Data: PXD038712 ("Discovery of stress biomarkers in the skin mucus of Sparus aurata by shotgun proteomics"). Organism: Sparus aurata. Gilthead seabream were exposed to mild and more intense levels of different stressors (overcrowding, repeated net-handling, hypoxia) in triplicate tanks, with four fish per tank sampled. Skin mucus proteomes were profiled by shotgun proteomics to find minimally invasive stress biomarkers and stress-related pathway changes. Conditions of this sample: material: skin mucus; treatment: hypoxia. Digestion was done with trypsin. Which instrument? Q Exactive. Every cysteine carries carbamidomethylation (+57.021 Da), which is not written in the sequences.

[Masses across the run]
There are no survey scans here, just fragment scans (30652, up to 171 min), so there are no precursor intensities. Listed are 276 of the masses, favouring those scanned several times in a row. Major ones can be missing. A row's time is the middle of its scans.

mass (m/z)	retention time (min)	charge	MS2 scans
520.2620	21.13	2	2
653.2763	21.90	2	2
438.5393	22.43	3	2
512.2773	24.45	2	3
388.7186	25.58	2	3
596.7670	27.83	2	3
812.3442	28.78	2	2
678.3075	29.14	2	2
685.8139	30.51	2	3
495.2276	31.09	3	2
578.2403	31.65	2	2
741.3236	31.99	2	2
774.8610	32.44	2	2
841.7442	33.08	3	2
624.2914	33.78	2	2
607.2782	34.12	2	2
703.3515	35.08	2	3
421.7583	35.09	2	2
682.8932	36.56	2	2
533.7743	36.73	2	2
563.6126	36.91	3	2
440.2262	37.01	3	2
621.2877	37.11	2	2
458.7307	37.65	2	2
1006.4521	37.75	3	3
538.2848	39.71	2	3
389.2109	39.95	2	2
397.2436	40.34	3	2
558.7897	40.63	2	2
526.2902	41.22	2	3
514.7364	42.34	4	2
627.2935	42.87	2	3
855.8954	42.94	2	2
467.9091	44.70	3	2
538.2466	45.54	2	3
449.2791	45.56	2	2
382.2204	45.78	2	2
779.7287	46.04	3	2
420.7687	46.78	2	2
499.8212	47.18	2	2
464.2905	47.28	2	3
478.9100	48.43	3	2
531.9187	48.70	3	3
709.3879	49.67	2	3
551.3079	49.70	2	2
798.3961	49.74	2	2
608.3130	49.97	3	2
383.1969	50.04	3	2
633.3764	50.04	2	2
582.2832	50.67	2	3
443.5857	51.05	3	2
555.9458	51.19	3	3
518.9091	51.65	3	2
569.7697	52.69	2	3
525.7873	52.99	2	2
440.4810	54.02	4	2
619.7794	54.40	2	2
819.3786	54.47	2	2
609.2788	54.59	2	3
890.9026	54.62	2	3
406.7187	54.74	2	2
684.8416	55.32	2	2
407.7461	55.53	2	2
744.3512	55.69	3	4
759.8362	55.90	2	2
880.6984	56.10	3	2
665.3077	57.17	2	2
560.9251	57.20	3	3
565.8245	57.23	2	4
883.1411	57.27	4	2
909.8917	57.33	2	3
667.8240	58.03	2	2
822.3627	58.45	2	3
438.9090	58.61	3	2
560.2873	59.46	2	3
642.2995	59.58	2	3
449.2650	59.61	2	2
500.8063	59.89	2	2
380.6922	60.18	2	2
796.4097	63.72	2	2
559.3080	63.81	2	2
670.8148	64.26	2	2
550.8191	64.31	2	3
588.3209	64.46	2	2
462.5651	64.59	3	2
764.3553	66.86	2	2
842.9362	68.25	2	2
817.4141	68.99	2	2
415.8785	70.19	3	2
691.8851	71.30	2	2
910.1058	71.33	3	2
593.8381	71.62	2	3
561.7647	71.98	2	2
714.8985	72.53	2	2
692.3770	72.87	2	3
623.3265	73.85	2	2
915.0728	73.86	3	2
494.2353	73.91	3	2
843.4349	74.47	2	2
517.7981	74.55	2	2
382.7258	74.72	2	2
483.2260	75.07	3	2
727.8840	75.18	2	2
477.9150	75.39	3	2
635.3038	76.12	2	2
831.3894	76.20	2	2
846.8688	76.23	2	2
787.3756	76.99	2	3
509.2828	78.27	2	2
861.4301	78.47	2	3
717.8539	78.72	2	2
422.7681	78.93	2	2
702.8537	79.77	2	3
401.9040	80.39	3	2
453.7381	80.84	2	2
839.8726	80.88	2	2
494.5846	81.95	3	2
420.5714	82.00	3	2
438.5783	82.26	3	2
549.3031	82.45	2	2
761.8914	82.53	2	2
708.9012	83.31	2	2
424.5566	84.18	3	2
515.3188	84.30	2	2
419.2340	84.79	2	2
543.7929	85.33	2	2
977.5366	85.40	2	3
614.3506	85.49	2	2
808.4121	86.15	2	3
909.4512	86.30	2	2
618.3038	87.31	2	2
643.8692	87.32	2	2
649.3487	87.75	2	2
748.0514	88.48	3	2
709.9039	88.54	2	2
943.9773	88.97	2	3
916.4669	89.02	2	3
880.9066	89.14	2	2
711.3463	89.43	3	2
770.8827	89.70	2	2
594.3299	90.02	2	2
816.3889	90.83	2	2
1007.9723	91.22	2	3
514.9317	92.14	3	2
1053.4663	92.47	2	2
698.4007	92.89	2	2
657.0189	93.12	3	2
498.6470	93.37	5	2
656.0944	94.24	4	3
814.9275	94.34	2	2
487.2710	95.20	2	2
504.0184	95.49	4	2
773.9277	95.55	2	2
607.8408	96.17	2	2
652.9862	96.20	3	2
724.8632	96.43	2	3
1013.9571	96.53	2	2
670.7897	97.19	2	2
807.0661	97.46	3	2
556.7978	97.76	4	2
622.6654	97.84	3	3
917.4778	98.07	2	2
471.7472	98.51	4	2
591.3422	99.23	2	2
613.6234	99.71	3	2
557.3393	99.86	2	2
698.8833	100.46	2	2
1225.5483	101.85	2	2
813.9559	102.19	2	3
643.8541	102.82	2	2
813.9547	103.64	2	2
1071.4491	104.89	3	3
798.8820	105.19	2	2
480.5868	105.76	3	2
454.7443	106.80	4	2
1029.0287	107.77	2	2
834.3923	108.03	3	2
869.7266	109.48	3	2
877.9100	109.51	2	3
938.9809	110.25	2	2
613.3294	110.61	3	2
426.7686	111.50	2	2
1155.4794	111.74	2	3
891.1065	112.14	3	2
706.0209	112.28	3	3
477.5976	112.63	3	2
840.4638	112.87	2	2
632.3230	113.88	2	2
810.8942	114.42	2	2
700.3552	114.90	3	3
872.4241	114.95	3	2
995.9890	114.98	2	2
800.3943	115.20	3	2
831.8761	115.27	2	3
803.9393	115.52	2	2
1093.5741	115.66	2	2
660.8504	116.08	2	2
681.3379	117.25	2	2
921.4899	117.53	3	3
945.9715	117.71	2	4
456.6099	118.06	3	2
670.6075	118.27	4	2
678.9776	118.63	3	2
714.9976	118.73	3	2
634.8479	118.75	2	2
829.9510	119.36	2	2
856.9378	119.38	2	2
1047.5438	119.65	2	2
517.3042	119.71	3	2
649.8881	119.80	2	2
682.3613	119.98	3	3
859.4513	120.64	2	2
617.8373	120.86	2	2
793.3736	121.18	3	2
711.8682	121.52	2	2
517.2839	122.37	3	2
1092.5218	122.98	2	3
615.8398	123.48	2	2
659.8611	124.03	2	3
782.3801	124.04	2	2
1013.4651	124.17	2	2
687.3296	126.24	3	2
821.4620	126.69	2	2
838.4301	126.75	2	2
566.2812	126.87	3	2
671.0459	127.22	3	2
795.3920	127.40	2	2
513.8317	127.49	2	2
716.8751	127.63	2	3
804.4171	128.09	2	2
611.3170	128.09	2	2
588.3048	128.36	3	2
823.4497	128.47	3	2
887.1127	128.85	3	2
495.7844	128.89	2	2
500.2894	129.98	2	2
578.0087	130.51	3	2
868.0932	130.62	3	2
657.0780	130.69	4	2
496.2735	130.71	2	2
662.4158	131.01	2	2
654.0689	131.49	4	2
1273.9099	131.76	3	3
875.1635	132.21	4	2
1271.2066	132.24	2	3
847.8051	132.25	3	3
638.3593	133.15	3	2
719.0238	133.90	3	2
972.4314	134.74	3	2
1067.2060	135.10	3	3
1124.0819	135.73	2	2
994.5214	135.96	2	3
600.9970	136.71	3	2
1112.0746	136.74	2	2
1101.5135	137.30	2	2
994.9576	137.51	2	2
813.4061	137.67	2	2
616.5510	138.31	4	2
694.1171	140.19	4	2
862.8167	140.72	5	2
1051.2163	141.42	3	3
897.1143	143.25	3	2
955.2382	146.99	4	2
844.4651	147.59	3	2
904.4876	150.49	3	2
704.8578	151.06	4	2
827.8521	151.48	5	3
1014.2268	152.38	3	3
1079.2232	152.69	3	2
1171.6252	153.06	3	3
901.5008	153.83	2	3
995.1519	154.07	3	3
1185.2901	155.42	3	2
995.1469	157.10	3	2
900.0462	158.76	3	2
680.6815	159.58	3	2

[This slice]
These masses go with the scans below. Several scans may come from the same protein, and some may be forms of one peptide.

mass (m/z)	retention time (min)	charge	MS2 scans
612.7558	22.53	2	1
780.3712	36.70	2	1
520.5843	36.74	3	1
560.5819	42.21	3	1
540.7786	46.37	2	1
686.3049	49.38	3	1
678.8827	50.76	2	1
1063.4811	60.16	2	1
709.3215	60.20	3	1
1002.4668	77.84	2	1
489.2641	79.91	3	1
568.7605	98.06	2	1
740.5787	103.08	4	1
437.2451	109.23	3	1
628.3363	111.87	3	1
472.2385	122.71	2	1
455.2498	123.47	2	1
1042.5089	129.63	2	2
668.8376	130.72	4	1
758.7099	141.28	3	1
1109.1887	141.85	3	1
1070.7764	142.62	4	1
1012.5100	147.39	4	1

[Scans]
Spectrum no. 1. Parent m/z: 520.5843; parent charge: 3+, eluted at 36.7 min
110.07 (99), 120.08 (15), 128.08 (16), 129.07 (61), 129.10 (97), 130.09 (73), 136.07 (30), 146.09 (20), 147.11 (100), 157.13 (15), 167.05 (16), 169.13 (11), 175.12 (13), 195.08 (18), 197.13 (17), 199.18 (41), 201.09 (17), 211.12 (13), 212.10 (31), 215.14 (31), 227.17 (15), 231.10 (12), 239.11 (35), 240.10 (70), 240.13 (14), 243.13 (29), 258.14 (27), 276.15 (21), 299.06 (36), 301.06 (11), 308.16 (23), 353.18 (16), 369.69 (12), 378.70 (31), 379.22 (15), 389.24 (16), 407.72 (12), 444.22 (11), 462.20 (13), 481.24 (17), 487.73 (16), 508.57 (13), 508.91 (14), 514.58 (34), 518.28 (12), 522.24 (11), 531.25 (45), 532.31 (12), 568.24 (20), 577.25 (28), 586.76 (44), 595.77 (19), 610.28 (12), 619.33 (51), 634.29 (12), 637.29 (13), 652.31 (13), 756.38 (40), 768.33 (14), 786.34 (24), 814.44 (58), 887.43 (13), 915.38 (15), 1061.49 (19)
Matched peaks: [(110.07, "immonium H"), (129.10, "y1-H2O"), (130.09, "y1-NH3"), (147.11, "y1"), (215.14, "int. LE-CO"), (231.10, "int. TE"), (239.11, "b2-H2O"), (240.10, "b2-NH3"), (243.13, "int. LE"), (258.14, "y2-H2O"), (276.15, "y2"), (353.18, "b3-NH3"), (369.69, "y6-H2O++"), (378.70, "y6++"), (389.24, "y3"), (444.22, "y7++"), (462.20, "b8-H2O++"), (481.24, "b4-H2O"), (487.73, "y8++"), (514.58, "precursor-H2O+++"), (518.28, "y4"), (522.24, "y9-H2O++"), (531.25, "y9++"), (577.25, "b10-H2O++"), (586.76, "y10-H2O++"), (595.77, "y10++"), (619.33, "y5"), (652.31, "y11++"), (756.38, "y6"), (786.34, "b7-H2O"), (887.43, "y7"), (1061.49, "y9")]
Best hit: QQLESSMHTELEK, 99%
Protein: UTP--glucose-1-phosphate uridylyltransferase (UGP2, A0A671TX71)

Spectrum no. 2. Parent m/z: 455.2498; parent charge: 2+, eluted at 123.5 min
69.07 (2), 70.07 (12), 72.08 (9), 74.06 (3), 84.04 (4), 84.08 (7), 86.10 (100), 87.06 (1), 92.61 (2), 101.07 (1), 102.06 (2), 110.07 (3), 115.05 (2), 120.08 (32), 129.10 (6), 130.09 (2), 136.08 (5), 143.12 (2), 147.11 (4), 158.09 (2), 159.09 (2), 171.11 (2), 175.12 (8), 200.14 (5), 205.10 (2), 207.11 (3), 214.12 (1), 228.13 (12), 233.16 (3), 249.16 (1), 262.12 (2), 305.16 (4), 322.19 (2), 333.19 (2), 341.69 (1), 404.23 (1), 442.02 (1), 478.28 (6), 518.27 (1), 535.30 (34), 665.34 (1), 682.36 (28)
Matched peaks: [(72.08, "immonium V"), (86.10, "immonium L/I"), (87.06, "a2"), (115.05, "b2"), (120.08, "immonium F"), (143.12, "int. GI-CO"), (158.09, "y1-NH3"), (171.11, "int. GI"), (175.12, "y1"), (200.14, "a3"), (205.10, "int. FG"), (214.12, "int. GGV"), (228.13, "b3"), (262.12, "int. FGG"), (305.16, "y2-NH3"), (322.19, "y2"), (341.69, "y6++"), (404.23, "y3-NH3"), (478.28, "y4"), (518.27, "y5-NH3"), (535.30, "y5"), (665.34, "y6-NH3"), (682.36, "y6")]
Best hit: GGIFGGVFR, 99%
Protein: Uncharacterized LOC115573344 (apol1, A0A671WG68)

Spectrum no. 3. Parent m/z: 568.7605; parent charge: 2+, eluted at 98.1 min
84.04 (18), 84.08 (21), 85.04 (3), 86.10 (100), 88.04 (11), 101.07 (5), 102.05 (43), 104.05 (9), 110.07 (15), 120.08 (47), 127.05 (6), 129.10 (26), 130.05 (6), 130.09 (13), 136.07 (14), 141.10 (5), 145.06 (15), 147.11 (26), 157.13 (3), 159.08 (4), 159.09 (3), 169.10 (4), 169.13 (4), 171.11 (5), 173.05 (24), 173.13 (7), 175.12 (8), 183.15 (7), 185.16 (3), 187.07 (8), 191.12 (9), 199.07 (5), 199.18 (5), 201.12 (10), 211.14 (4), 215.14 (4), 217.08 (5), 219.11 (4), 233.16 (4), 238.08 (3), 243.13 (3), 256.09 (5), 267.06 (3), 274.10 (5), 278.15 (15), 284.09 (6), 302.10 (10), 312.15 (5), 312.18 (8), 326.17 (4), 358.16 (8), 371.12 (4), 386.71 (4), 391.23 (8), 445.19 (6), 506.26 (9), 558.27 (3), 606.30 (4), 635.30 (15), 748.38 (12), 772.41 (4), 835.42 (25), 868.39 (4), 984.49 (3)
Matched peaks: [(84.04, "immonium E-H2O"), (84.08, "immonium K-NH3"), (86.10, "immonium L/I"), (88.04, "a1"), (102.05, "immonium E"), (104.05, "immonium M"), (129.10, "y1-H2O"), (130.09, "y1-NH3"), (145.06, "a2"), (147.11, "y1"), (159.08, "int. GE-CO"), (173.05, "b2"), (173.13, "int. SL-CO"), (187.07, "int. GE"), (199.07, "int. ES-H2O"), (201.12, "int. SL"), (215.14, "int. LE-CO"), (217.08, "int. ES"), (243.13, "int. LE"), (274.10, "a3"), (278.15, "y2"), (284.09, "b3-H2O"), (302.10, "b3"), (358.16, "int. LED"), (371.12, "b4-H2O"), (391.23, "y3"), (445.19, "int. SLED"), (506.26, "y4"), (635.30, "y5"), (748.38, "y6"), (835.42, "y7")]
Best hit: DGESLEDLMK, 99%
Protein: Lymphocyte cytosolic protein 1 (L-plastin) (LCP1, A0A671TQQ4)

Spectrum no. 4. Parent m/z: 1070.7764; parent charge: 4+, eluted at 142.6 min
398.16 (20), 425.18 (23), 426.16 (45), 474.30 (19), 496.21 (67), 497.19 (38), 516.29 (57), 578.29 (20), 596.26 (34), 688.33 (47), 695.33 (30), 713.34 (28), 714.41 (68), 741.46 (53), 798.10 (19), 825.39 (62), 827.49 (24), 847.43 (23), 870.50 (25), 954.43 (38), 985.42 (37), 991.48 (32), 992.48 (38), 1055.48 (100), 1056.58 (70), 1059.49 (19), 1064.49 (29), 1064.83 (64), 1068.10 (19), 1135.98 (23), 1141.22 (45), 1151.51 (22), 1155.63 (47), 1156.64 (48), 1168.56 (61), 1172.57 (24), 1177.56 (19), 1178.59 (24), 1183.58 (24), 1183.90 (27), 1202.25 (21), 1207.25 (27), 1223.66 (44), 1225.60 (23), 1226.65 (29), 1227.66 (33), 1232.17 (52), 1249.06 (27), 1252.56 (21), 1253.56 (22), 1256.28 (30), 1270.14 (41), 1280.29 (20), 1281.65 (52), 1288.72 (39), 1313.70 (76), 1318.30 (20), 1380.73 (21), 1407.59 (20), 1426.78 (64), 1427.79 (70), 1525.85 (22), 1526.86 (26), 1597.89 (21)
Matched peaks: [(425.18, "b5-H2O"), (426.16, "b5-NH3"), (496.21, "b6-H2O"), (497.19, "b6-NH3"), (516.29, "y5"), (688.33, "y7"), (825.39, "y8"), (954.43, "y9"), (1055.48, "y10"), (1168.56, "y11"), (1183.58, "y31+++"), (1207.25, "y32+++"), (1256.28, "y33+++"), (1270.14, "y23++"), (1281.65, "y12")]
Best hit: EGAANAFAQYNLDQFTPVKVEGYEEQVLITEHGDLGNGR, 90%
Protein: F-actin-capping protein subunit alpha (CAPZA2, A0A671V8Q1)
Likely also present: EGGLGEAVLSAVGEEPGIVVTR [z=2] - y4 474.30, b8 713.34, y7 741.46, y8 870.50, y11 1155.63, y13 1313.70, y14 1426.78, y15 1525.85

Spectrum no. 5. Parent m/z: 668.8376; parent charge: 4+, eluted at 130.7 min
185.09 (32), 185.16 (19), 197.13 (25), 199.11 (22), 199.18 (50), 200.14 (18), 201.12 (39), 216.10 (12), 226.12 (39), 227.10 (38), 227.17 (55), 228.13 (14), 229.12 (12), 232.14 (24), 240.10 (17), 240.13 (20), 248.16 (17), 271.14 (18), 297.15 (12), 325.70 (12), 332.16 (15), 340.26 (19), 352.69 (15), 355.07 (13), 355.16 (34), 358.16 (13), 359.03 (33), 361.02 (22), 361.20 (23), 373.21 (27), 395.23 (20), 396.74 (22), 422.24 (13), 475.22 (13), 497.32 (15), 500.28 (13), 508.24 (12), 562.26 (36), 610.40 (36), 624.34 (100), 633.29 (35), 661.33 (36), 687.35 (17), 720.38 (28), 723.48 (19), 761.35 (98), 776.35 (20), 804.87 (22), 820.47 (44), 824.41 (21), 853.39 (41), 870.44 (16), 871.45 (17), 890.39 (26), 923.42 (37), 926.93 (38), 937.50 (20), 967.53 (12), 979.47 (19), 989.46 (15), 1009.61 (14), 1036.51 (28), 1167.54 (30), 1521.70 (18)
Matched peaks: [(240.13, "b5-NH3++"), (248.16, "y2"), (271.14, "b3"), (332.16, "int. FPS"), (352.69, "b7-NH3++"), (355.16, "int. PEQ"), (361.20, "b7++"), (395.23, "y3"), (422.24, "int. PQPV"), (624.34, "b6"), (661.33, "y5"), (761.35, "y12++"), (776.35, "y6"), (804.87, "y13++"), (820.47, "b8"), (853.39, "y14++"), (923.42, "y7"), (926.93, "y15++"), (967.53, "b9"), (1036.51, "y8"), (1167.54, "y9"), (1521.70, "y12")]
Best hit: AAQKPQPVFPSPEQMLFDHEFTK, 99%
Protein: General vesicular transport factor p115 (USO1, A0A671WUZ8)

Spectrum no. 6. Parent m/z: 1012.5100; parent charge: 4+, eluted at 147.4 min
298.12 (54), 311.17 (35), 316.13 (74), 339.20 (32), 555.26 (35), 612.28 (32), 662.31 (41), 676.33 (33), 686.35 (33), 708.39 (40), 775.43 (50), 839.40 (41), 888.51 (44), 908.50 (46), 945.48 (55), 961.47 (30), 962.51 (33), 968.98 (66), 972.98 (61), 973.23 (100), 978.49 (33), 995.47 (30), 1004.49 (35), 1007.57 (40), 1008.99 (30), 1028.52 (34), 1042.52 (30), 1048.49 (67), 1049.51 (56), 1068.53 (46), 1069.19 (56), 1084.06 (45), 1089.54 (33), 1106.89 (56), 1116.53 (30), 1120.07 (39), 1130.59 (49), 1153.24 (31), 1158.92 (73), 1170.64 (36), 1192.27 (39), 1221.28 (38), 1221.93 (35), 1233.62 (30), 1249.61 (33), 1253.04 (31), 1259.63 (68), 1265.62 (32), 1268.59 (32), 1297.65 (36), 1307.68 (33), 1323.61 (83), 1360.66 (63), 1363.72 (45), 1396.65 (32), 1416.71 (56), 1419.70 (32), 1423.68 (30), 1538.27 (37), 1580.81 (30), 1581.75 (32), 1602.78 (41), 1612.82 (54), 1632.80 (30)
Matched peaks: [(298.12, "int. PMS-H2O"), (316.13, "int. PMS"), (555.26, "b6-H2O"), (612.28, "b7-H2O"), (708.39, "y6"), (908.50, "y8"), (968.98, "y18-H2O++"), (972.98, "y36++++"), (973.23, "y36++++ 13C"), (1007.57, "y9"), (1068.53, "y29+++"), (1084.06, "y20++"), (1158.92, "y32+++"), (1170.64, "y10"), (1307.68, "y11"), (1416.71, "y26++"), (1419.70, "y12-NH3"), (1580.81, "y14")]
Best hit: GTPMSVGTLEEIIDDNHAIVSTSVGSEHYVSILSFVDK, 90%
Protein: 26S proteasome regulatory subunit 4 (PSMC1, A0A671VII5)

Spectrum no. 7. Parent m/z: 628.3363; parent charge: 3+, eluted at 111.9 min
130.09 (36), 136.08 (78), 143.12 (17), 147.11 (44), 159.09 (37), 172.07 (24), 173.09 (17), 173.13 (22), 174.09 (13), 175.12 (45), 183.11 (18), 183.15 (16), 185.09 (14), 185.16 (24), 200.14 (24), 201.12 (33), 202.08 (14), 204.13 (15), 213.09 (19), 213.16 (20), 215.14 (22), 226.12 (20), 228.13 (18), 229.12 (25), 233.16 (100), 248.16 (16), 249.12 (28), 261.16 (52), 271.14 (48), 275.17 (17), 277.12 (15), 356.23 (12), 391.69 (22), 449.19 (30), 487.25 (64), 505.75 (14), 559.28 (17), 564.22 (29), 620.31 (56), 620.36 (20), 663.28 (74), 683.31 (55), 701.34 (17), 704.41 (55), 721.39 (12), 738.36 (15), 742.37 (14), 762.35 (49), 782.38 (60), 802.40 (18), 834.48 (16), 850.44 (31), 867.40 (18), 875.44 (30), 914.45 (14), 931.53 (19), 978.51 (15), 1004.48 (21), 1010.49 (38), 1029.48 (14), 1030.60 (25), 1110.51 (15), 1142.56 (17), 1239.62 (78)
Matched peaks: [(130.09, "y1-NH3"), (147.11, "y1"), (233.16, "a2"), (248.16, "y2"), (261.16, "b2"), (271.14, "int. VGN"), (620.31, "y11++"), (742.37, "y6"), (914.45, "y8"), (1029.48, "y9"), (1142.56, "y10"), (1239.62, "y11")]
Best hit: LFVGNLPLDATHDELTK, 99%
Protein: RNA-binding protein 14 (LOC115594122, A0A671VI61)
Likely also present: NRDPAEVVELVVDNCR [z=3] - y1 175.12, y3 449.19, y4 564.22, y5 663.28, b6 683.31, y6 762.35, b7 782.38, y7 875.44, y8 1004.48, b9 1010.49

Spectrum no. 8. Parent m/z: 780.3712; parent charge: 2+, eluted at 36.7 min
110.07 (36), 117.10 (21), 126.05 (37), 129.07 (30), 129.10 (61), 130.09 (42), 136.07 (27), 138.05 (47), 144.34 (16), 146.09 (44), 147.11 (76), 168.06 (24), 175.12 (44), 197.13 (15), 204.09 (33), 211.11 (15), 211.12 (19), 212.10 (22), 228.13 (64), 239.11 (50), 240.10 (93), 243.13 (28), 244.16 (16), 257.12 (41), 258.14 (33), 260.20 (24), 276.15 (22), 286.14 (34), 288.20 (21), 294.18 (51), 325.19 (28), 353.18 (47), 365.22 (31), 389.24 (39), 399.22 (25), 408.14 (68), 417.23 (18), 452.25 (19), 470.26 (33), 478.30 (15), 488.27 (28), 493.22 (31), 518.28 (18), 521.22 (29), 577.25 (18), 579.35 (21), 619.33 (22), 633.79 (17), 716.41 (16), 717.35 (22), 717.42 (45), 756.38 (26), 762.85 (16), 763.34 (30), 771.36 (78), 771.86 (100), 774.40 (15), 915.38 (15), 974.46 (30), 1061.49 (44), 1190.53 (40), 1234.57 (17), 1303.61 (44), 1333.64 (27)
The same neutral mass as scan 1, at another charge and at about the same time. The peaks in common include that scan's y1, y2, y3, y4, y5, y6 and y9.
Matched peaks: [(110.07, "immonium H"), (129.10, "y1-H2O"), (130.09, "y1-NH3"), (147.11, "y1"), (239.11, "b2-H2O"), (240.10, "b2-NH3"), (243.13, "int. LE"), (257.12, "b2"), (258.14, "y2-H2O"), (276.15, "y2"), (353.18, "b3-NH3"), (389.24, "y3"), (518.28, "y4"), (577.25, "b10-H2O++"), (619.33, "y5"), (633.79, "b11-H2O++"), (756.38, "y6"), (771.36, "precursor-H2O++"), (771.86, "precursor-NH3++"), (974.46, "y8"), (1061.49, "y9"), (1190.53, "y10"), (1303.61, "y11")]
Best hit: QQLESSMHTELEK, 99%
Protein: UTP--glucose-1-phosphate uridylyltransferase (UGP2, A0A671TX71)

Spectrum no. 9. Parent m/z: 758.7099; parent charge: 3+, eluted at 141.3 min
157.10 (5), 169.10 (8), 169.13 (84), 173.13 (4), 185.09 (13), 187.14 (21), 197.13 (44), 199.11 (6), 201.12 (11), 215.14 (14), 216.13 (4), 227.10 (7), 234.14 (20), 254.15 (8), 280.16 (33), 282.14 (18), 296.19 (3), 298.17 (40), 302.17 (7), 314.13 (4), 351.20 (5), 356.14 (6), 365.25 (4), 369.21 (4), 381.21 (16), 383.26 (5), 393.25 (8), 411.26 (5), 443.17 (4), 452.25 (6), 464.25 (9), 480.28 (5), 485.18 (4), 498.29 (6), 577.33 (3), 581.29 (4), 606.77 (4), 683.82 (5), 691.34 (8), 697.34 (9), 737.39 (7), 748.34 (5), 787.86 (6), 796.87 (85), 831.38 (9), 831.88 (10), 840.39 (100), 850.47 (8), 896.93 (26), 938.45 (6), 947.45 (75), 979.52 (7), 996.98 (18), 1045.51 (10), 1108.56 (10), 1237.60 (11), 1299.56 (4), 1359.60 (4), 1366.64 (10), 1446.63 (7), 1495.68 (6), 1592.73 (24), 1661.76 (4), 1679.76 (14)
Matched peaks: [(157.10, "a2"), (169.10, "int. AP"), (169.13, "int. PV-CO"), (173.13, "int. VT-CO"), (185.09, "b2"), (187.14, "int. TI-CO"), (197.13, "int. PV"), (199.11, "int. PE-CO"), (201.12, "int. VT"), (215.14, "int. TI"), (216.13, "y2-H2O"), (227.10, "int. PE"), (234.14, "y2"), (254.15, "a3"), (280.16, "int. PVT-H2O"), (282.14, "b3"), (298.17, "int. PVT"), (302.17, "int. TIS"), (314.13, "int. SPE"), (356.14, "int. PEE"), (369.21, "int. APVT"), (381.21, "b4"), (411.26, "int. PVTI"), (443.17, "int. SPEE"), (452.25, "y4"), (464.25, "b5-H2O"), (485.18, "int. PEEE"), (498.29, "int. PVTIS"), (577.33, "b6-H2O"), (581.29, "y5"), (683.82, "y11++"), (697.34, "y18+++"), (737.39, "y6"), (748.34, "y12++"), (787.86, "y13-H2O++"), (796.87, "y13++"), (831.38, "y14-H2O++"), (831.88, "y14-H2O++ 13C"), (840.39, "y14++"), (850.47, "y7"), (896.93, "y15++"), (938.45, "b17-H2O++"), (947.45, "b17++"), (979.52, "y8"), (996.98, "y17++"), (1045.51, "y18++"), (1108.56, "y9"), (1237.60, "y10"), (1366.64, "y11"), (1495.68, "y12"), (1592.73, "y13"), (1661.76, "y14-H2O"), (1679.76, "y14")]
Best hit: [+42.0106]-AAPVTISPEEEEELREAFSK, 99%
Protein: Lymphocyte cytosolic protein 1 (L-plastin) (LCP1, A0A671TQQ4)

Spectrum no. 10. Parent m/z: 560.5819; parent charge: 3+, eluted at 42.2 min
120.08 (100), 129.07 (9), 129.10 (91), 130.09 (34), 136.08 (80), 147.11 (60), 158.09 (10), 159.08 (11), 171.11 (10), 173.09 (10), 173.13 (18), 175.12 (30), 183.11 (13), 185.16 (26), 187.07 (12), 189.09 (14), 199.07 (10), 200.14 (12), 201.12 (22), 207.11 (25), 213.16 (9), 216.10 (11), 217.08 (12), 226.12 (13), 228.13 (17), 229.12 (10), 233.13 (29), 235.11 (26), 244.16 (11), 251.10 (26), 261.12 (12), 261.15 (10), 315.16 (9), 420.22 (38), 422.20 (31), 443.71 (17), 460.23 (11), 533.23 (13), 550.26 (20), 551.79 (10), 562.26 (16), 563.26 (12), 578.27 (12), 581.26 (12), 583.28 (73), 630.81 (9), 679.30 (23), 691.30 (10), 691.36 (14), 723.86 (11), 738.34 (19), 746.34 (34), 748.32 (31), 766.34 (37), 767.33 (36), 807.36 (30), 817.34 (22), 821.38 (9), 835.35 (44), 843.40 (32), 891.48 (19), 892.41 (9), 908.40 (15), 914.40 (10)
Matched peaks: [(120.08, "immonium F"), (129.10, "y1-H2O"), (130.09, "y1-NH3"), (147.11, "y1"), (159.08, "a2"), (187.07, "b2"), (216.10, "a3"), (422.20, "y4"), (533.23, "y5-NH3"), (550.26, "y5"), (563.26, "b6-H2O"), (581.26, "b6"), (679.30, "y6"), (738.34, "y14-H2O++"), (748.32, "y7-H2O"), (766.34, "y7"), (767.33, "b8"), (914.40, "b9")]
Best hit: GEGHTVADFSEQGSMK, 99%
Protein: Delta-1-pyrroline-5-carboxylate synthase (ALDH18A1, A0A671WVP4)

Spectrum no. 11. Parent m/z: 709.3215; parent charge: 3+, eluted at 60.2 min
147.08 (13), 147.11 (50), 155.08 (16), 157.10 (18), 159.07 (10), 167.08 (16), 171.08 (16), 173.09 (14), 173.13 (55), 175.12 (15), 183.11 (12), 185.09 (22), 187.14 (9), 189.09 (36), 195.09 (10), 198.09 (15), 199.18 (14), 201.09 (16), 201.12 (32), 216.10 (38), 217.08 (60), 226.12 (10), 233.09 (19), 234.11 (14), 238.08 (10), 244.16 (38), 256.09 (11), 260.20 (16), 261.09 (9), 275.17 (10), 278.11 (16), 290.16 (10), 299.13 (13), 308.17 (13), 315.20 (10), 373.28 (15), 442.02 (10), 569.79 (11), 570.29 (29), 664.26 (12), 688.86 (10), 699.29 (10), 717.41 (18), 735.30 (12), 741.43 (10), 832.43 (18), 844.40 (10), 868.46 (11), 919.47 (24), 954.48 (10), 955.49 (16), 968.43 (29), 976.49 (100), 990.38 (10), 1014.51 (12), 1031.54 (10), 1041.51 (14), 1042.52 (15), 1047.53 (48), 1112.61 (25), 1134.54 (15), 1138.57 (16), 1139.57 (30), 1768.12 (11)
Matched peaks: [(147.11, "y1"), (187.14, "y3++"), (189.09, "a2"), (198.09, "int. GSA-H2O"), (216.10, "int. GSA"), (217.08, "b2"), (260.20, "y2"), (373.28, "y3"), (664.26, "b6"), (717.41, "y6"), (735.30, "b7"), (832.43, "y7"), (919.47, "y8"), (976.49, "y9"), (990.38, "b10-H2O"), (1047.53, "y10")]
Best hit: SEMSQTAEGSAAGSDNTELLK, 99%
Protein: General vesicular transport factor p115 (USO1, A0A671WUZ8)

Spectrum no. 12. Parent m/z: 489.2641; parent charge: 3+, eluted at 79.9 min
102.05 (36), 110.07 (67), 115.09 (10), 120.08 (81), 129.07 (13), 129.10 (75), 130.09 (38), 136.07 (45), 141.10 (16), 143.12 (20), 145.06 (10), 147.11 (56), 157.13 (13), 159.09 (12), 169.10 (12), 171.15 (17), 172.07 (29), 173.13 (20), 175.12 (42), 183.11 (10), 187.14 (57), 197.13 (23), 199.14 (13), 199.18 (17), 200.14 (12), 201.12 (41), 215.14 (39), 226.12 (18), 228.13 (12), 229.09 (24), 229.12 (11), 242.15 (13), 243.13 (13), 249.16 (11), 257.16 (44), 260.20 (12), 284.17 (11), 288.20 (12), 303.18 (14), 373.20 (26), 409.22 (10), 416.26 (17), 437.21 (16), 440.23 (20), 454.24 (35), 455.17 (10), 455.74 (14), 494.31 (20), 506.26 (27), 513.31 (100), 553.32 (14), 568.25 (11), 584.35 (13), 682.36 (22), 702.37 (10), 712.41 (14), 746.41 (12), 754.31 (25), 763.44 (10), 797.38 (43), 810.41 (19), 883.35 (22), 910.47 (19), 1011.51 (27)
Matched peaks: [(102.05, "immonium E"), (110.07, "immonium H"), (172.07, "b2"), (175.12, "y1"), (228.13, "int. GGL"), (229.09, "b3"), (303.18, "y2"), (440.23, "y3"), (455.74, "y7++"), (506.26, "y8++"), (553.32, "y4"), (682.36, "y5"), (797.38, "y6"), (910.47, "y7"), (1011.51, "y8")]
Best hit: NGGLITLDELHQR, 99%
Protein: Vacuolar-sorting protein SNF8 (SNF8, A0A671WU69)
Likely also present: DLAHMADEAPQLR [z=3] - b2 229.12, y2 288.20, y3 416.26, b4 437.21, y4 513.31, b5 568.25, y5 584.35, b7 754.31, b8 883.35

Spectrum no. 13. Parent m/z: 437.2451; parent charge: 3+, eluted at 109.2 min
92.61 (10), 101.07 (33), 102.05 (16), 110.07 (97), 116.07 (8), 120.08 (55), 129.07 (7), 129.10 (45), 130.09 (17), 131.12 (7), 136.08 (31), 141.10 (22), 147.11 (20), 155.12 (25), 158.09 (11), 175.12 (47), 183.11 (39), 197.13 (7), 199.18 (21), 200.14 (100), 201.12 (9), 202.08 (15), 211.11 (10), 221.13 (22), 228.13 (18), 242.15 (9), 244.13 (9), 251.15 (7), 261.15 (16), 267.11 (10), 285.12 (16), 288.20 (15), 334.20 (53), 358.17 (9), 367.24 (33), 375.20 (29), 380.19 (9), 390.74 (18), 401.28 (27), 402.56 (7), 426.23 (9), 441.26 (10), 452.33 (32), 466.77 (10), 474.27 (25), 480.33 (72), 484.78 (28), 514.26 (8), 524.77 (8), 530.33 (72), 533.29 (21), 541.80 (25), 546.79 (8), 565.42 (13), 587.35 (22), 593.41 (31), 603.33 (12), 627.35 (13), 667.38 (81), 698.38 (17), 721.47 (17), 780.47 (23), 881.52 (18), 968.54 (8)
Matched peaks: [(102.05, "immonium E"), (110.07, "immonium H"), (158.09, "y1-NH3"), (175.12, "y1"), (200.14, "a2"), (202.08, "int. NS"), (211.11, "b2-NH3"), (228.13, "b2"), (251.15, "int. LH"), (267.11, "int. HE"), (288.20, "y2"), (334.20, "y5++"), (380.19, "int. LHE"), (390.74, "y6++"), (401.28, "y3"), (441.26, "y7++"), (484.78, "y8++"), (530.33, "y4"), (533.29, "y9-NH3++"), (541.80, "y9++"), (667.38, "y5"), (780.47, "y6"), (881.52, "y7"), (968.54, "y8")]
Best hit: NLNSTLHELLR, 99%
Protein: Delta-1-pyrroline-5-carboxylate synthase (ALDH18A1, A0A671WVP4)
Likely also present: RPLILQLVNNK [z=3] - y1 147.11, y2 261.15, b3 367.24, y3 375.20, y4 474.27, b4 480.33, y5 587.35, b5 593.41, b6 721.47

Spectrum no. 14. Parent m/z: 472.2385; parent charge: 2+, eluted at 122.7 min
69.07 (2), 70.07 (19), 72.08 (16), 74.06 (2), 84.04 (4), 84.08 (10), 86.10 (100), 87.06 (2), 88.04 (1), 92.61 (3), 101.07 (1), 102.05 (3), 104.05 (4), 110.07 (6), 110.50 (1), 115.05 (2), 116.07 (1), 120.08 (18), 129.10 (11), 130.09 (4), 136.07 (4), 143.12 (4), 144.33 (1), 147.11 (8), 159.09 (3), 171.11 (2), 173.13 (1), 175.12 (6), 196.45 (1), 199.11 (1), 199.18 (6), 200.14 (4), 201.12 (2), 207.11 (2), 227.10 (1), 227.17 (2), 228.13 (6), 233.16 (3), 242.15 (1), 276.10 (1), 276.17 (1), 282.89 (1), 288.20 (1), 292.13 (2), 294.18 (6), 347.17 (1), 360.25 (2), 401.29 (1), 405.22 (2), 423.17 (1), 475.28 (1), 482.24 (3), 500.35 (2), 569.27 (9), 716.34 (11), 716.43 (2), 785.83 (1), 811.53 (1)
Matched peaks: [(84.08, "immonium K-NH3"), (86.10, "immonium L/I"), (87.06, "a2"), (104.05, "immonium M"), (115.05, "b2"), (120.08, "immonium F"), (129.10, "y1-H2O"), (130.09, "y1-NH3"), (143.12, "int. GI-CO"), (147.11, "y1"), (171.11, "int. GI"), (200.14, "a3"), (228.13, "b3"), (276.10, "int. SGM"), (276.17, "y2-H2O"), (292.13, "int. FSG"), (294.18, "y2"), (423.17, "int. FSGM"), (482.24, "y4"), (569.27, "y5"), (716.34, "y6")]
Best hit: GGIFSGMFK, 99%
Protein: Uncharacterized LOC115573344 (apol1, A0A671WG68)

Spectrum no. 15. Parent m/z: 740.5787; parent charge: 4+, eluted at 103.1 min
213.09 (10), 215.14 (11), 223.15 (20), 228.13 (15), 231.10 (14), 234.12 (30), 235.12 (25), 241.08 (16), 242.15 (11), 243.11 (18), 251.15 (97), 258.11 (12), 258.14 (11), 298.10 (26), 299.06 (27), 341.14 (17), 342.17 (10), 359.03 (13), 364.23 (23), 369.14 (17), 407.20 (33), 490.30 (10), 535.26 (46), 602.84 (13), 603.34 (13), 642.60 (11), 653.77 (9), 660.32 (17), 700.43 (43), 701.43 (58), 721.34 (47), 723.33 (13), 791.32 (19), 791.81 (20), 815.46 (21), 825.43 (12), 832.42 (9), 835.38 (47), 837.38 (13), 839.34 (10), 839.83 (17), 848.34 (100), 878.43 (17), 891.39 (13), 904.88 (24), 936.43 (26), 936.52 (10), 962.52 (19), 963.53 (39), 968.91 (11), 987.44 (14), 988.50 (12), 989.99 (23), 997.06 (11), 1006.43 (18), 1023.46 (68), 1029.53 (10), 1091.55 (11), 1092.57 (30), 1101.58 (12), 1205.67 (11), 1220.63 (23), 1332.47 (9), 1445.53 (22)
Matched peaks: [(223.15, "a2"), (228.13, "int. NL"), (242.15, "int. LQ"), (251.15, "b2"), (364.23, "b3"), (407.20, "y3"), (535.26, "y4"), (721.34, "y5"), (791.32, "b13++"), (835.38, "y6"), (839.34, "b14-H2O++"), (839.83, "b14-NH3++"), (848.34, "b14++"), (904.88, "b15++"), (936.43, "y7"), (968.91, "b16++"), (1006.43, "y8-NH3"), (1023.46, "y8")]
Best hit: IHLDDENESDHFENLQSTNWQTMR, 99%
Protein: Glutamate--cysteine ligase (GCLC, A0A671YMF6)
Likely also present: EEGAEFDPITLTR [z=2] - y4 490.30, y6 700.43, y7 815.46, y8 962.52

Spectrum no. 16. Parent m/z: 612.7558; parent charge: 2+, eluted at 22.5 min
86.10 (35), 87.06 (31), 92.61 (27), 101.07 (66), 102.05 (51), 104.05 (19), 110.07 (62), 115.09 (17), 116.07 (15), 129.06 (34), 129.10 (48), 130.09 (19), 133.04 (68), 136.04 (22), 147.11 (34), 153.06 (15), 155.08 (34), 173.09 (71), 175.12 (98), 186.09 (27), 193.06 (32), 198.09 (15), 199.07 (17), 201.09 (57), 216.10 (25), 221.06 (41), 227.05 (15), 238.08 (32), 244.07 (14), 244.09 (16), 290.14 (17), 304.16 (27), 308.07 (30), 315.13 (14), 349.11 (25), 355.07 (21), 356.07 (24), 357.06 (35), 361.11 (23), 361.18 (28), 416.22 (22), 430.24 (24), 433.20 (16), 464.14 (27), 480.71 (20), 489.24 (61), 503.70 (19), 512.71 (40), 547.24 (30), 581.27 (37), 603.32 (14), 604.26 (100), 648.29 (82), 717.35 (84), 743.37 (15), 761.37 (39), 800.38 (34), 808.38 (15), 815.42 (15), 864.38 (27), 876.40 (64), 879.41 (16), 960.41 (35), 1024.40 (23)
Matched peaks: [(86.10, "immonium L/I"), (101.07, "immonium Q"), (102.05, "immonium E"), (104.05, "immonium M"), (133.04, "immonium C(cam)"), (173.09, "a2"), (175.12, "y1"), (201.09, "b2"), (290.14, "y2"), (315.13, "int. DQA"), (361.11, "b3"), (361.18, "y3"), (480.71, "y8-CH4SO++"), (489.24, "y4"), (503.70, "y8-H2O++"), (512.71, "y8++"), (604.26, "y5"), (717.35, "y6"), (800.38, "y7-CH4SO"), (864.38, "y7"), (960.41, "y8-CH4SO"), (1024.40, "y8")]
Best hit: AECM[+15.9949]LDQADR, 99%
Protein: Lymphocyte cytosolic protein 1 (L-plastin) (LCP1, A0A671TQQ4)

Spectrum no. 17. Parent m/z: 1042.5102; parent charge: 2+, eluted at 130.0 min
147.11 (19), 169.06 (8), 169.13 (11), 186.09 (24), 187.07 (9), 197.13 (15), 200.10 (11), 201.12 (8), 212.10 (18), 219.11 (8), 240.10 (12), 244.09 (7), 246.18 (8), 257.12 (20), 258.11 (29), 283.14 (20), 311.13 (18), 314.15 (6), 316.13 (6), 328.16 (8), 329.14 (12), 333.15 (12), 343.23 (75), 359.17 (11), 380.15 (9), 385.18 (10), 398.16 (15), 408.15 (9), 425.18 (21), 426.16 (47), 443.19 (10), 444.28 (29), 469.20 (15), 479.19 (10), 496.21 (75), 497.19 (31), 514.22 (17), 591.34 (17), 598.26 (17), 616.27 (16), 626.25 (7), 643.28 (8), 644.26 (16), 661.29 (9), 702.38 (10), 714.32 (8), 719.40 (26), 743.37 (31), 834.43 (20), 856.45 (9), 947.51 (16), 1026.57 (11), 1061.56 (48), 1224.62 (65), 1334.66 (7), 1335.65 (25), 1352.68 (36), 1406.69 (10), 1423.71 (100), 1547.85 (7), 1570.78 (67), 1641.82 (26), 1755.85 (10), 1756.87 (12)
Matched peaks: [(147.11, "y1"), (169.06, "b2-H2O"), (169.13, "int. PV-CO"), (186.09, "int. AN"), (187.07, "b2"), (197.13, "int. PV"), (200.10, "int. AQ"), (219.11, "int. AF"), (240.10, "b3-H2O"), (244.09, "int. DQ"), (246.18, "y2"), (257.12, "int. AAN"), (258.11, "b3"), (311.13, "b4-H2O"), (314.15, "int. GAAN"), (328.16, "int. AANA"), (329.14, "b4"), (333.15, "int. NAF"), (343.23, "y3"), (425.18, "b5-H2O"), (426.16, "b5-NH3"), (443.19, "b5"), (444.28, "y4"), (496.21, "b6-H2O"), (497.19, "b6-NH3"), (514.22, "b6"), (591.34, "y5"), (643.28, "b7-H2O"), (644.26, "b7-NH3"), (661.29, "b7"), (702.38, "y6-NH3"), (714.32, "b8-H2O"), (719.40, "y6"), (834.43, "y7"), (947.51, "y8"), (1061.56, "y9"), (1224.62, "y10"), (1334.66, "y11-H2O"), (1335.65, "y11-NH3"), (1352.68, "y11"), (1406.69, "y12-NH3"), (1423.71, "y12"), (1570.78, "y13"), (1641.82, "y14"), (1755.85, "y15"), (1756.87, "y15 13C")]
Best hit: EGAANAFAQYNLDQFTPVK, 99%
Protein: F-actin-capping protein subunit alpha (CAPZA2, A0A671V8Q1)

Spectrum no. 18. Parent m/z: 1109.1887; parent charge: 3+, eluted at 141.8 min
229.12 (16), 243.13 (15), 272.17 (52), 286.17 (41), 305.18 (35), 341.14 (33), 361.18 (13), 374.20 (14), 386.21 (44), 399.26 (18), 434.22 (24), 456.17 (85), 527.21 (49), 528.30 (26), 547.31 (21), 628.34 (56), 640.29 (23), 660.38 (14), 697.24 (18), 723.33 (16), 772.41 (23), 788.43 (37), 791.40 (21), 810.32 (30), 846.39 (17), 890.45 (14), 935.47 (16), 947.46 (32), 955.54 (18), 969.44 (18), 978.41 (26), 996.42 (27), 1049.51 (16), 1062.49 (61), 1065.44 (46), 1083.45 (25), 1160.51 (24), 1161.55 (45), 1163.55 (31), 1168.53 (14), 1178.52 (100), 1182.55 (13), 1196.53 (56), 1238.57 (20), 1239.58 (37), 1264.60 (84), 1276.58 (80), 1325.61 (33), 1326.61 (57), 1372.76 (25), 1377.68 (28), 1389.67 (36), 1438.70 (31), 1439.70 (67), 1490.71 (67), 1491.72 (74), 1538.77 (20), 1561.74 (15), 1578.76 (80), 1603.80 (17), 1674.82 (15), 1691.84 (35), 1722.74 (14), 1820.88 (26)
Matched peaks: [(305.18, "y3"), (341.14, "int. PNE"), (434.22, "y4"), (456.17, "int. PNED"), (527.21, "int. PNEDA"), (547.31, "y5"), (640.29, "int. PNEDAI"), (660.38, "y6"), (697.24, "b6"), (810.32, "b7"), (890.45, "y8"), (947.46, "y9"), (978.41, "b9-H2O"), (996.42, "b9"), (1062.49, "y10"), (1065.44, "b10-H2O"), (1083.45, "b10"), (1161.55, "y11"), (1168.53, "a11"), (1178.52, "b11-H2O"), (1196.53, "b11"), (1276.58, "y12"), (1389.67, "y13"), (1490.71, "y14"), (1603.80, "y15"), (1674.82, "y16"), (1722.74, "b16")]
Best hit: EAEDDHLSVSIPNEDAITLDVDGDDLLETGK, 99%
Protein: SAFB-like, transcription modulator (SLTM, A0A671YC78)
Likely also present: SVVIEISNITNNYCLLNPR [z=2] - y2 272.17, b3 286.17, y3 386.21, b4 399.26, b5 528.30, y6 772.41, y7 935.47, b9 955.54, y8 1049.51, y9 1163.55, y10 1264.60, y11 1377.68, y12 1491.72, y13 1578.76, y14 1691.84, y15 1820.88

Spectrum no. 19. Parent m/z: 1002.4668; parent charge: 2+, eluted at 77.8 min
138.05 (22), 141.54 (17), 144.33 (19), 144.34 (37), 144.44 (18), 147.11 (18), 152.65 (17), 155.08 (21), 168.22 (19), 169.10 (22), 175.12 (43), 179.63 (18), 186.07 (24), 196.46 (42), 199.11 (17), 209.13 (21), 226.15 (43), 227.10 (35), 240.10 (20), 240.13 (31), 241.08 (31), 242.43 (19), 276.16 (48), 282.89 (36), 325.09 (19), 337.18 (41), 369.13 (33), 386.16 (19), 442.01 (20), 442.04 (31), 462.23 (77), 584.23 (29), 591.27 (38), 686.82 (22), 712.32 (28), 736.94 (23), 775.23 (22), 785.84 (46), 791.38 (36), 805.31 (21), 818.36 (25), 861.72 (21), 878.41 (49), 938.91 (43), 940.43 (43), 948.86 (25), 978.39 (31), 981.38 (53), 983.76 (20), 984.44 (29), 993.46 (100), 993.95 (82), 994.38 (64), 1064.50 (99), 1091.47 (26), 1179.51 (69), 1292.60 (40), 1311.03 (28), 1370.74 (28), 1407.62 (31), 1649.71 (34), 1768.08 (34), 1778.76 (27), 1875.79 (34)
Matched peaks: [(175.12, "y1"), (199.11, "int. PE-CO"), (209.13, "b2-NH3"), (226.15, "b2"), (227.10, "int. PE"), (276.16, "y2"), (337.18, "b3-H2O"), (462.23, "y4"), (591.27, "y5"), (712.32, "b6"), (791.38, "y7"), (878.41, "y8"), (940.43, "b8"), (993.46, "precursor-H2O++"), (993.95, "precursor-NH3++"), (1064.50, "y9"), (1179.51, "y10"), (1292.60, "y11"), (1407.62, "y12"), (1649.71, "y14"), (1778.76, "y15"), (1875.79, "y16")]
Best hit: KPENQDIDWSSIEGETR, 99%
Protein: Lymphocyte cytosolic protein 1 (L-plastin) (LCP1, A0A671TQQ4)

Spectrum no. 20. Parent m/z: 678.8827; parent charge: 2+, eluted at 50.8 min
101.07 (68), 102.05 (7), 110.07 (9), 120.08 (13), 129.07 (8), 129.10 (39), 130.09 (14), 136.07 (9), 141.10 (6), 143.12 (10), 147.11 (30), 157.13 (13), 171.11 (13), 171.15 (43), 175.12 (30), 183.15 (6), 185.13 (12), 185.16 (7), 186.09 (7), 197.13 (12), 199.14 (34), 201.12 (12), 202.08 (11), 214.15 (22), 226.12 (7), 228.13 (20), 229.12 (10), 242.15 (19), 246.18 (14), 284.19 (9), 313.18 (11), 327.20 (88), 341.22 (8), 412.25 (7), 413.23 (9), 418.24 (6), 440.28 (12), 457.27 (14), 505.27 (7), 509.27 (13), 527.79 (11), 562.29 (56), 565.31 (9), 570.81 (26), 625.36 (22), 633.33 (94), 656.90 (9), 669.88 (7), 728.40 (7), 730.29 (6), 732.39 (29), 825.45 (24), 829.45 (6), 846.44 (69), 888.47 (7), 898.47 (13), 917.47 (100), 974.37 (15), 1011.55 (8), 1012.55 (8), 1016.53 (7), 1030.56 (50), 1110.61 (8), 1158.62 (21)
Matched peaks: [(101.07, "immonium Q"), (129.07, "int. AG"), (143.12, "int. VA-CO"), (157.13, "int. IA-CO"), (171.11, "int. VA"), (171.15, "a2"), (175.12, "y1"), (185.13, "int. IA"), (186.09, "int. AN"), (199.14, "b2"), (214.15, "int. QI-CO"), (228.13, "int. VQ"), (242.15, "int. QI"), (313.18, "int. QIA"), (327.20, "b3"), (341.22, "int. VQI"), (412.25, "int. VQIA"), (418.24, "y4"), (440.28, "b4"), (505.27, "y5"), (562.29, "y6"), (570.81, "y12-H2O++"), (625.36, "b6"), (633.33, "y7"), (732.39, "y8"), (846.44, "y9"), (917.47, "y10"), (1012.55, "y11-H2O"), (1030.56, "y11"), (1158.62, "y12")]
Best hit: VVQIANVAGSTAAR, 99%
Protein: Uncharacterized LOC115573344 (apol1, A0A671WG68)

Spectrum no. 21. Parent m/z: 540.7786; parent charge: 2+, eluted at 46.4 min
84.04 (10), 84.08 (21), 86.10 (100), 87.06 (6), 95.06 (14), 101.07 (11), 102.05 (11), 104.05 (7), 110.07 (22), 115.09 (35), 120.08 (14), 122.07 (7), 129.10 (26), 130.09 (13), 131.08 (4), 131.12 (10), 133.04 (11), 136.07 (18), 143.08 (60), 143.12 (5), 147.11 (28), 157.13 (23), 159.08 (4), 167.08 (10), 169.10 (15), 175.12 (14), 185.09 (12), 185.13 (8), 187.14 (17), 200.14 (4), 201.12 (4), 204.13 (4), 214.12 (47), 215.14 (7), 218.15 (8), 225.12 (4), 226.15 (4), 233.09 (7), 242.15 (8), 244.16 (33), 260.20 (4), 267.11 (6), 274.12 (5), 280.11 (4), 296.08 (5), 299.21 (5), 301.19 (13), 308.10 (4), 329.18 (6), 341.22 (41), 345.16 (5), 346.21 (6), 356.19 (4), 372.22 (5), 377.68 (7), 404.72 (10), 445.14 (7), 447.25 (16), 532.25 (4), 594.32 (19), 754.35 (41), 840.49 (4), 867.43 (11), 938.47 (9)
Matched peaks: [(84.04, "immonium Q-NH3"), (84.08, "immonium K-NH3"), (86.10, "immonium L/I"), (101.07, "immonium Q"), (115.09, "a2"), (120.08, "immonium F"), (129.10, "y1-H2O"), (130.09, "y1-NH3"), (133.04, "immonium C(cam)"), (143.08, "b2"), (147.11, "y1"), (157.13, "int. AL-CO"), (185.13, "int. AL"), (200.14, "y2-H2O"), (201.12, "y2-NH3"), (214.12, "b3"), (218.15, "y2"), (274.12, "int. LC"), (280.11, "int. CF-CO"), (308.10, "int. CF"), (329.18, "y3-NH3"), (345.16, "int. ALC"), (346.21, "y3"), (377.68, "y6++"), (447.25, "y4"), (594.32, "y5"), (754.35, "y6"), (867.43, "y7"), (938.47, "y8")]
Best hit: AAALCFTQAK, 99%
Protein: Phospholipase A2 (LOC115582201, A0A671U4Y5)

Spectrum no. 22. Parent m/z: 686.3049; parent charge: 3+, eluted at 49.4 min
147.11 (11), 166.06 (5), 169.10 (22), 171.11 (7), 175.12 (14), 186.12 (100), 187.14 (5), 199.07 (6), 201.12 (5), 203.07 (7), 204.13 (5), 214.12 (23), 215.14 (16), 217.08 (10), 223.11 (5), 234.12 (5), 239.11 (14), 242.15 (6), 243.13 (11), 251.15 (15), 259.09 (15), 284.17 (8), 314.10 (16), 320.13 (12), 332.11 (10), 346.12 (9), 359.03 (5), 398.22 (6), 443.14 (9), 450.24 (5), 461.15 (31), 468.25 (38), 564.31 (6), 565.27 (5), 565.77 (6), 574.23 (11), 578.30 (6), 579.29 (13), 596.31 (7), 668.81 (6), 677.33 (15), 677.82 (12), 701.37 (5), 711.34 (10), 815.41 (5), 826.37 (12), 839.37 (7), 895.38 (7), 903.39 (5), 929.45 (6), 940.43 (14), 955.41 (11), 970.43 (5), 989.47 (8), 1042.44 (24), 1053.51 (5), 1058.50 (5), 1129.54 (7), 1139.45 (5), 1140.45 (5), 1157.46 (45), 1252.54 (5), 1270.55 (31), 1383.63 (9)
Matched peaks: [(147.11, "y1"), (186.12, "a2"), (199.07, "int. SE-H2O"), (203.07, "int. DS"), (214.12, "b2"), (215.14, "int. EI-CO"), (217.08, "int. SE"), (243.13, "int. EI"), (259.09, "int. EE"), (284.17, "y2"), (314.10, "int. DSE-H2O"), (332.11, "int. DSE"), (346.12, "int. SEE"), (450.24, "y4-H2O"), (461.15, "int. DSEE"), (468.25, "y4"), (578.30, "y5-H2O"), (579.29, "y5-NH3"), (596.31, "y5"), (711.34, "y6"), (826.37, "y7"), (955.41, "y8"), (1042.44, "y9"), (1139.45, "y10-H2O"), (1140.45, "y10-H2O 13C"), (1157.46, "y10"), (1252.54, "y11-H2O"), (1270.55, "y11"), (1383.63, "y12")]
Best hit: NVDSEEILDSEDDQPSHK, 99%
Protein: Uncharacterized LOC115573344 (apol1, A0A671WG68)

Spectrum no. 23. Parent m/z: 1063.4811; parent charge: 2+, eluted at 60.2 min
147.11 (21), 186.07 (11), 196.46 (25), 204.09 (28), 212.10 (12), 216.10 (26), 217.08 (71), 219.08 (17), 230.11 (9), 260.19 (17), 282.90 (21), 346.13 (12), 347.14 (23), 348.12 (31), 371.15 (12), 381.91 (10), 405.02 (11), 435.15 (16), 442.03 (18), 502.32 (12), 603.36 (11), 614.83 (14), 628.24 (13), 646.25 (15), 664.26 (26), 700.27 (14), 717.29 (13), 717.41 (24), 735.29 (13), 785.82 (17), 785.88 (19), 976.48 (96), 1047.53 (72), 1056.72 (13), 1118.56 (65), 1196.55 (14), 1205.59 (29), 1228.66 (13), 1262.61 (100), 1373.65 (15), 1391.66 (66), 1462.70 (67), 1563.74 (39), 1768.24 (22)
Same neutral mass as scan 11, at another charge and at about the same time. Recurring here: scan 11's b2, b6, b7, y1, y2, y6, y9 and y10.
Matched peaks: [(147.11, "y1"), (212.10, "int. QT-H2O"), (216.10, "int. SQ"), (217.08, "b2"), (219.08, "int. MS"), (230.11, "int. QT"), (260.19, "y2"), (347.14, "int. MSQ"), (348.12, "b3"), (435.15, "b4"), (502.32, "y4"), (603.36, "y5"), (646.25, "b6-H2O"), (664.26, "b6"), (717.29, "b7-H2O"), (717.41, "y6"), (735.29, "b7"), (976.48, "y9"), (1047.53, "y10"), (1118.56, "y11"), (1205.59, "y12"), (1262.61, "y13"), (1373.65, "y14-H2O"), (1391.66, "y14"), (1462.70, "y15"), (1563.74, "y16")]
Best hit: SEMSQTAEGSAAGSDNTELLK, 99%
Protein: General vesicular transport factor p115 (USO1, A0A671WUZ8)

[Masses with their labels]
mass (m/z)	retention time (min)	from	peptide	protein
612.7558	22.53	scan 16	AECM[+15.9949]LDQADR	LCP1
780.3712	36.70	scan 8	QQLESSMHTELEK	UGP2
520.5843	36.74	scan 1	QQLESSMHTELEK	UGP2
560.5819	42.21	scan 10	GEGHTVADFSEQGSMK	ALDH18A1
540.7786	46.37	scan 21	AAALCFTQAK	Phospholipase A2 (A0A671U4Y5)
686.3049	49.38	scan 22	NVDSEEILDSEDDQPSHK	apol1
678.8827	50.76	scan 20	VVQIANVAGSTAAR	apol1
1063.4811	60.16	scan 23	SEMSQTAEGSAAGSDNTELLK	USO1
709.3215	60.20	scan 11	SEMSQTAEGSAAGSDNTELLK	USO1
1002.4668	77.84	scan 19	KPENQDIDWSSIEGETR	LCP1
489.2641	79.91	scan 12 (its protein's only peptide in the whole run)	NGGLITLDELHQR	SNF8 (rests on one peptide)
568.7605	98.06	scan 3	DGESLEDLMK	LCP1
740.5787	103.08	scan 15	IHLDDENESDHFENLQSTNWQTMR	GCLC
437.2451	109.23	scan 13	NLNSTLHELLR	ALDH18A1
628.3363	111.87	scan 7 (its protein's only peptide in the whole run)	LFVGNLPLDATHDELTK	RNA-binding protein 14 (A0A671VI61) (rests on one peptide)
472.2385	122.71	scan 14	GGIFSGMFK	apol1
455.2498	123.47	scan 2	GGIFGGVFR	apol1
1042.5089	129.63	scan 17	EGAANAFAQYNLDQFTPVK	CAPZA2
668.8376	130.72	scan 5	AAQKPQPVFPSPEQMLFDHEFTK	USO1
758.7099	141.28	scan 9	[+42.0106]-AAPVTISPEEEEELREAFSK	LCP1
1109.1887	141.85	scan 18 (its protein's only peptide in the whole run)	EAEDDHLSVSIPNEDAITLDVDGDDLLETGK	SLTM (rests on one peptide)
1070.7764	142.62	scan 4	EGAANAFAQYNLDQFTPVKVEGYEEQVLITEHGDLGNGR	CAPZA2
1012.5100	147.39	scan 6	GTPMSVGTLEEIIDDNHAIVSTSVGSEHYVSILSFVDK	PSMC1

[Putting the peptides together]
- Scans 2, 14, 20 and 22: 4 peptides of Uncharacterized LOC115573344 (apol1, A0A671WG68). These scans cover residues 255-263, 300-308, 380-397 and 926-939 of its 1056 residues.
- Scans 3, 9, 16 and 19: 4 peptides of Lymphocyte cytosolic protein 1 (L-plastin) (LCP1, A0A671TQQ4). These scans cover residues 2-21, 248-257, 328-337 and 373-389 of its 508 residues.
- Scans 4 and 17: 2 peptides of F-actin-capping protein subunit alpha (CAPZA2, A0A671V8Q1). These scans cover residues 64-102 of its 302 residues.
- Scans 5, 11 and 23: 2 peptides of General vesicular transport factor p115 (USO1, A0A671WUZ8). These scans cover residues 620-642 and 789-809 of its 980 residues.
- Scans 10 and 13: 2 peptides of Delta-1-pyrroline-5-carboxylate synthase (ALDH18A1, A0A671WVP4). These scans cover residues 183-193 and 749-764 of its 778 residues.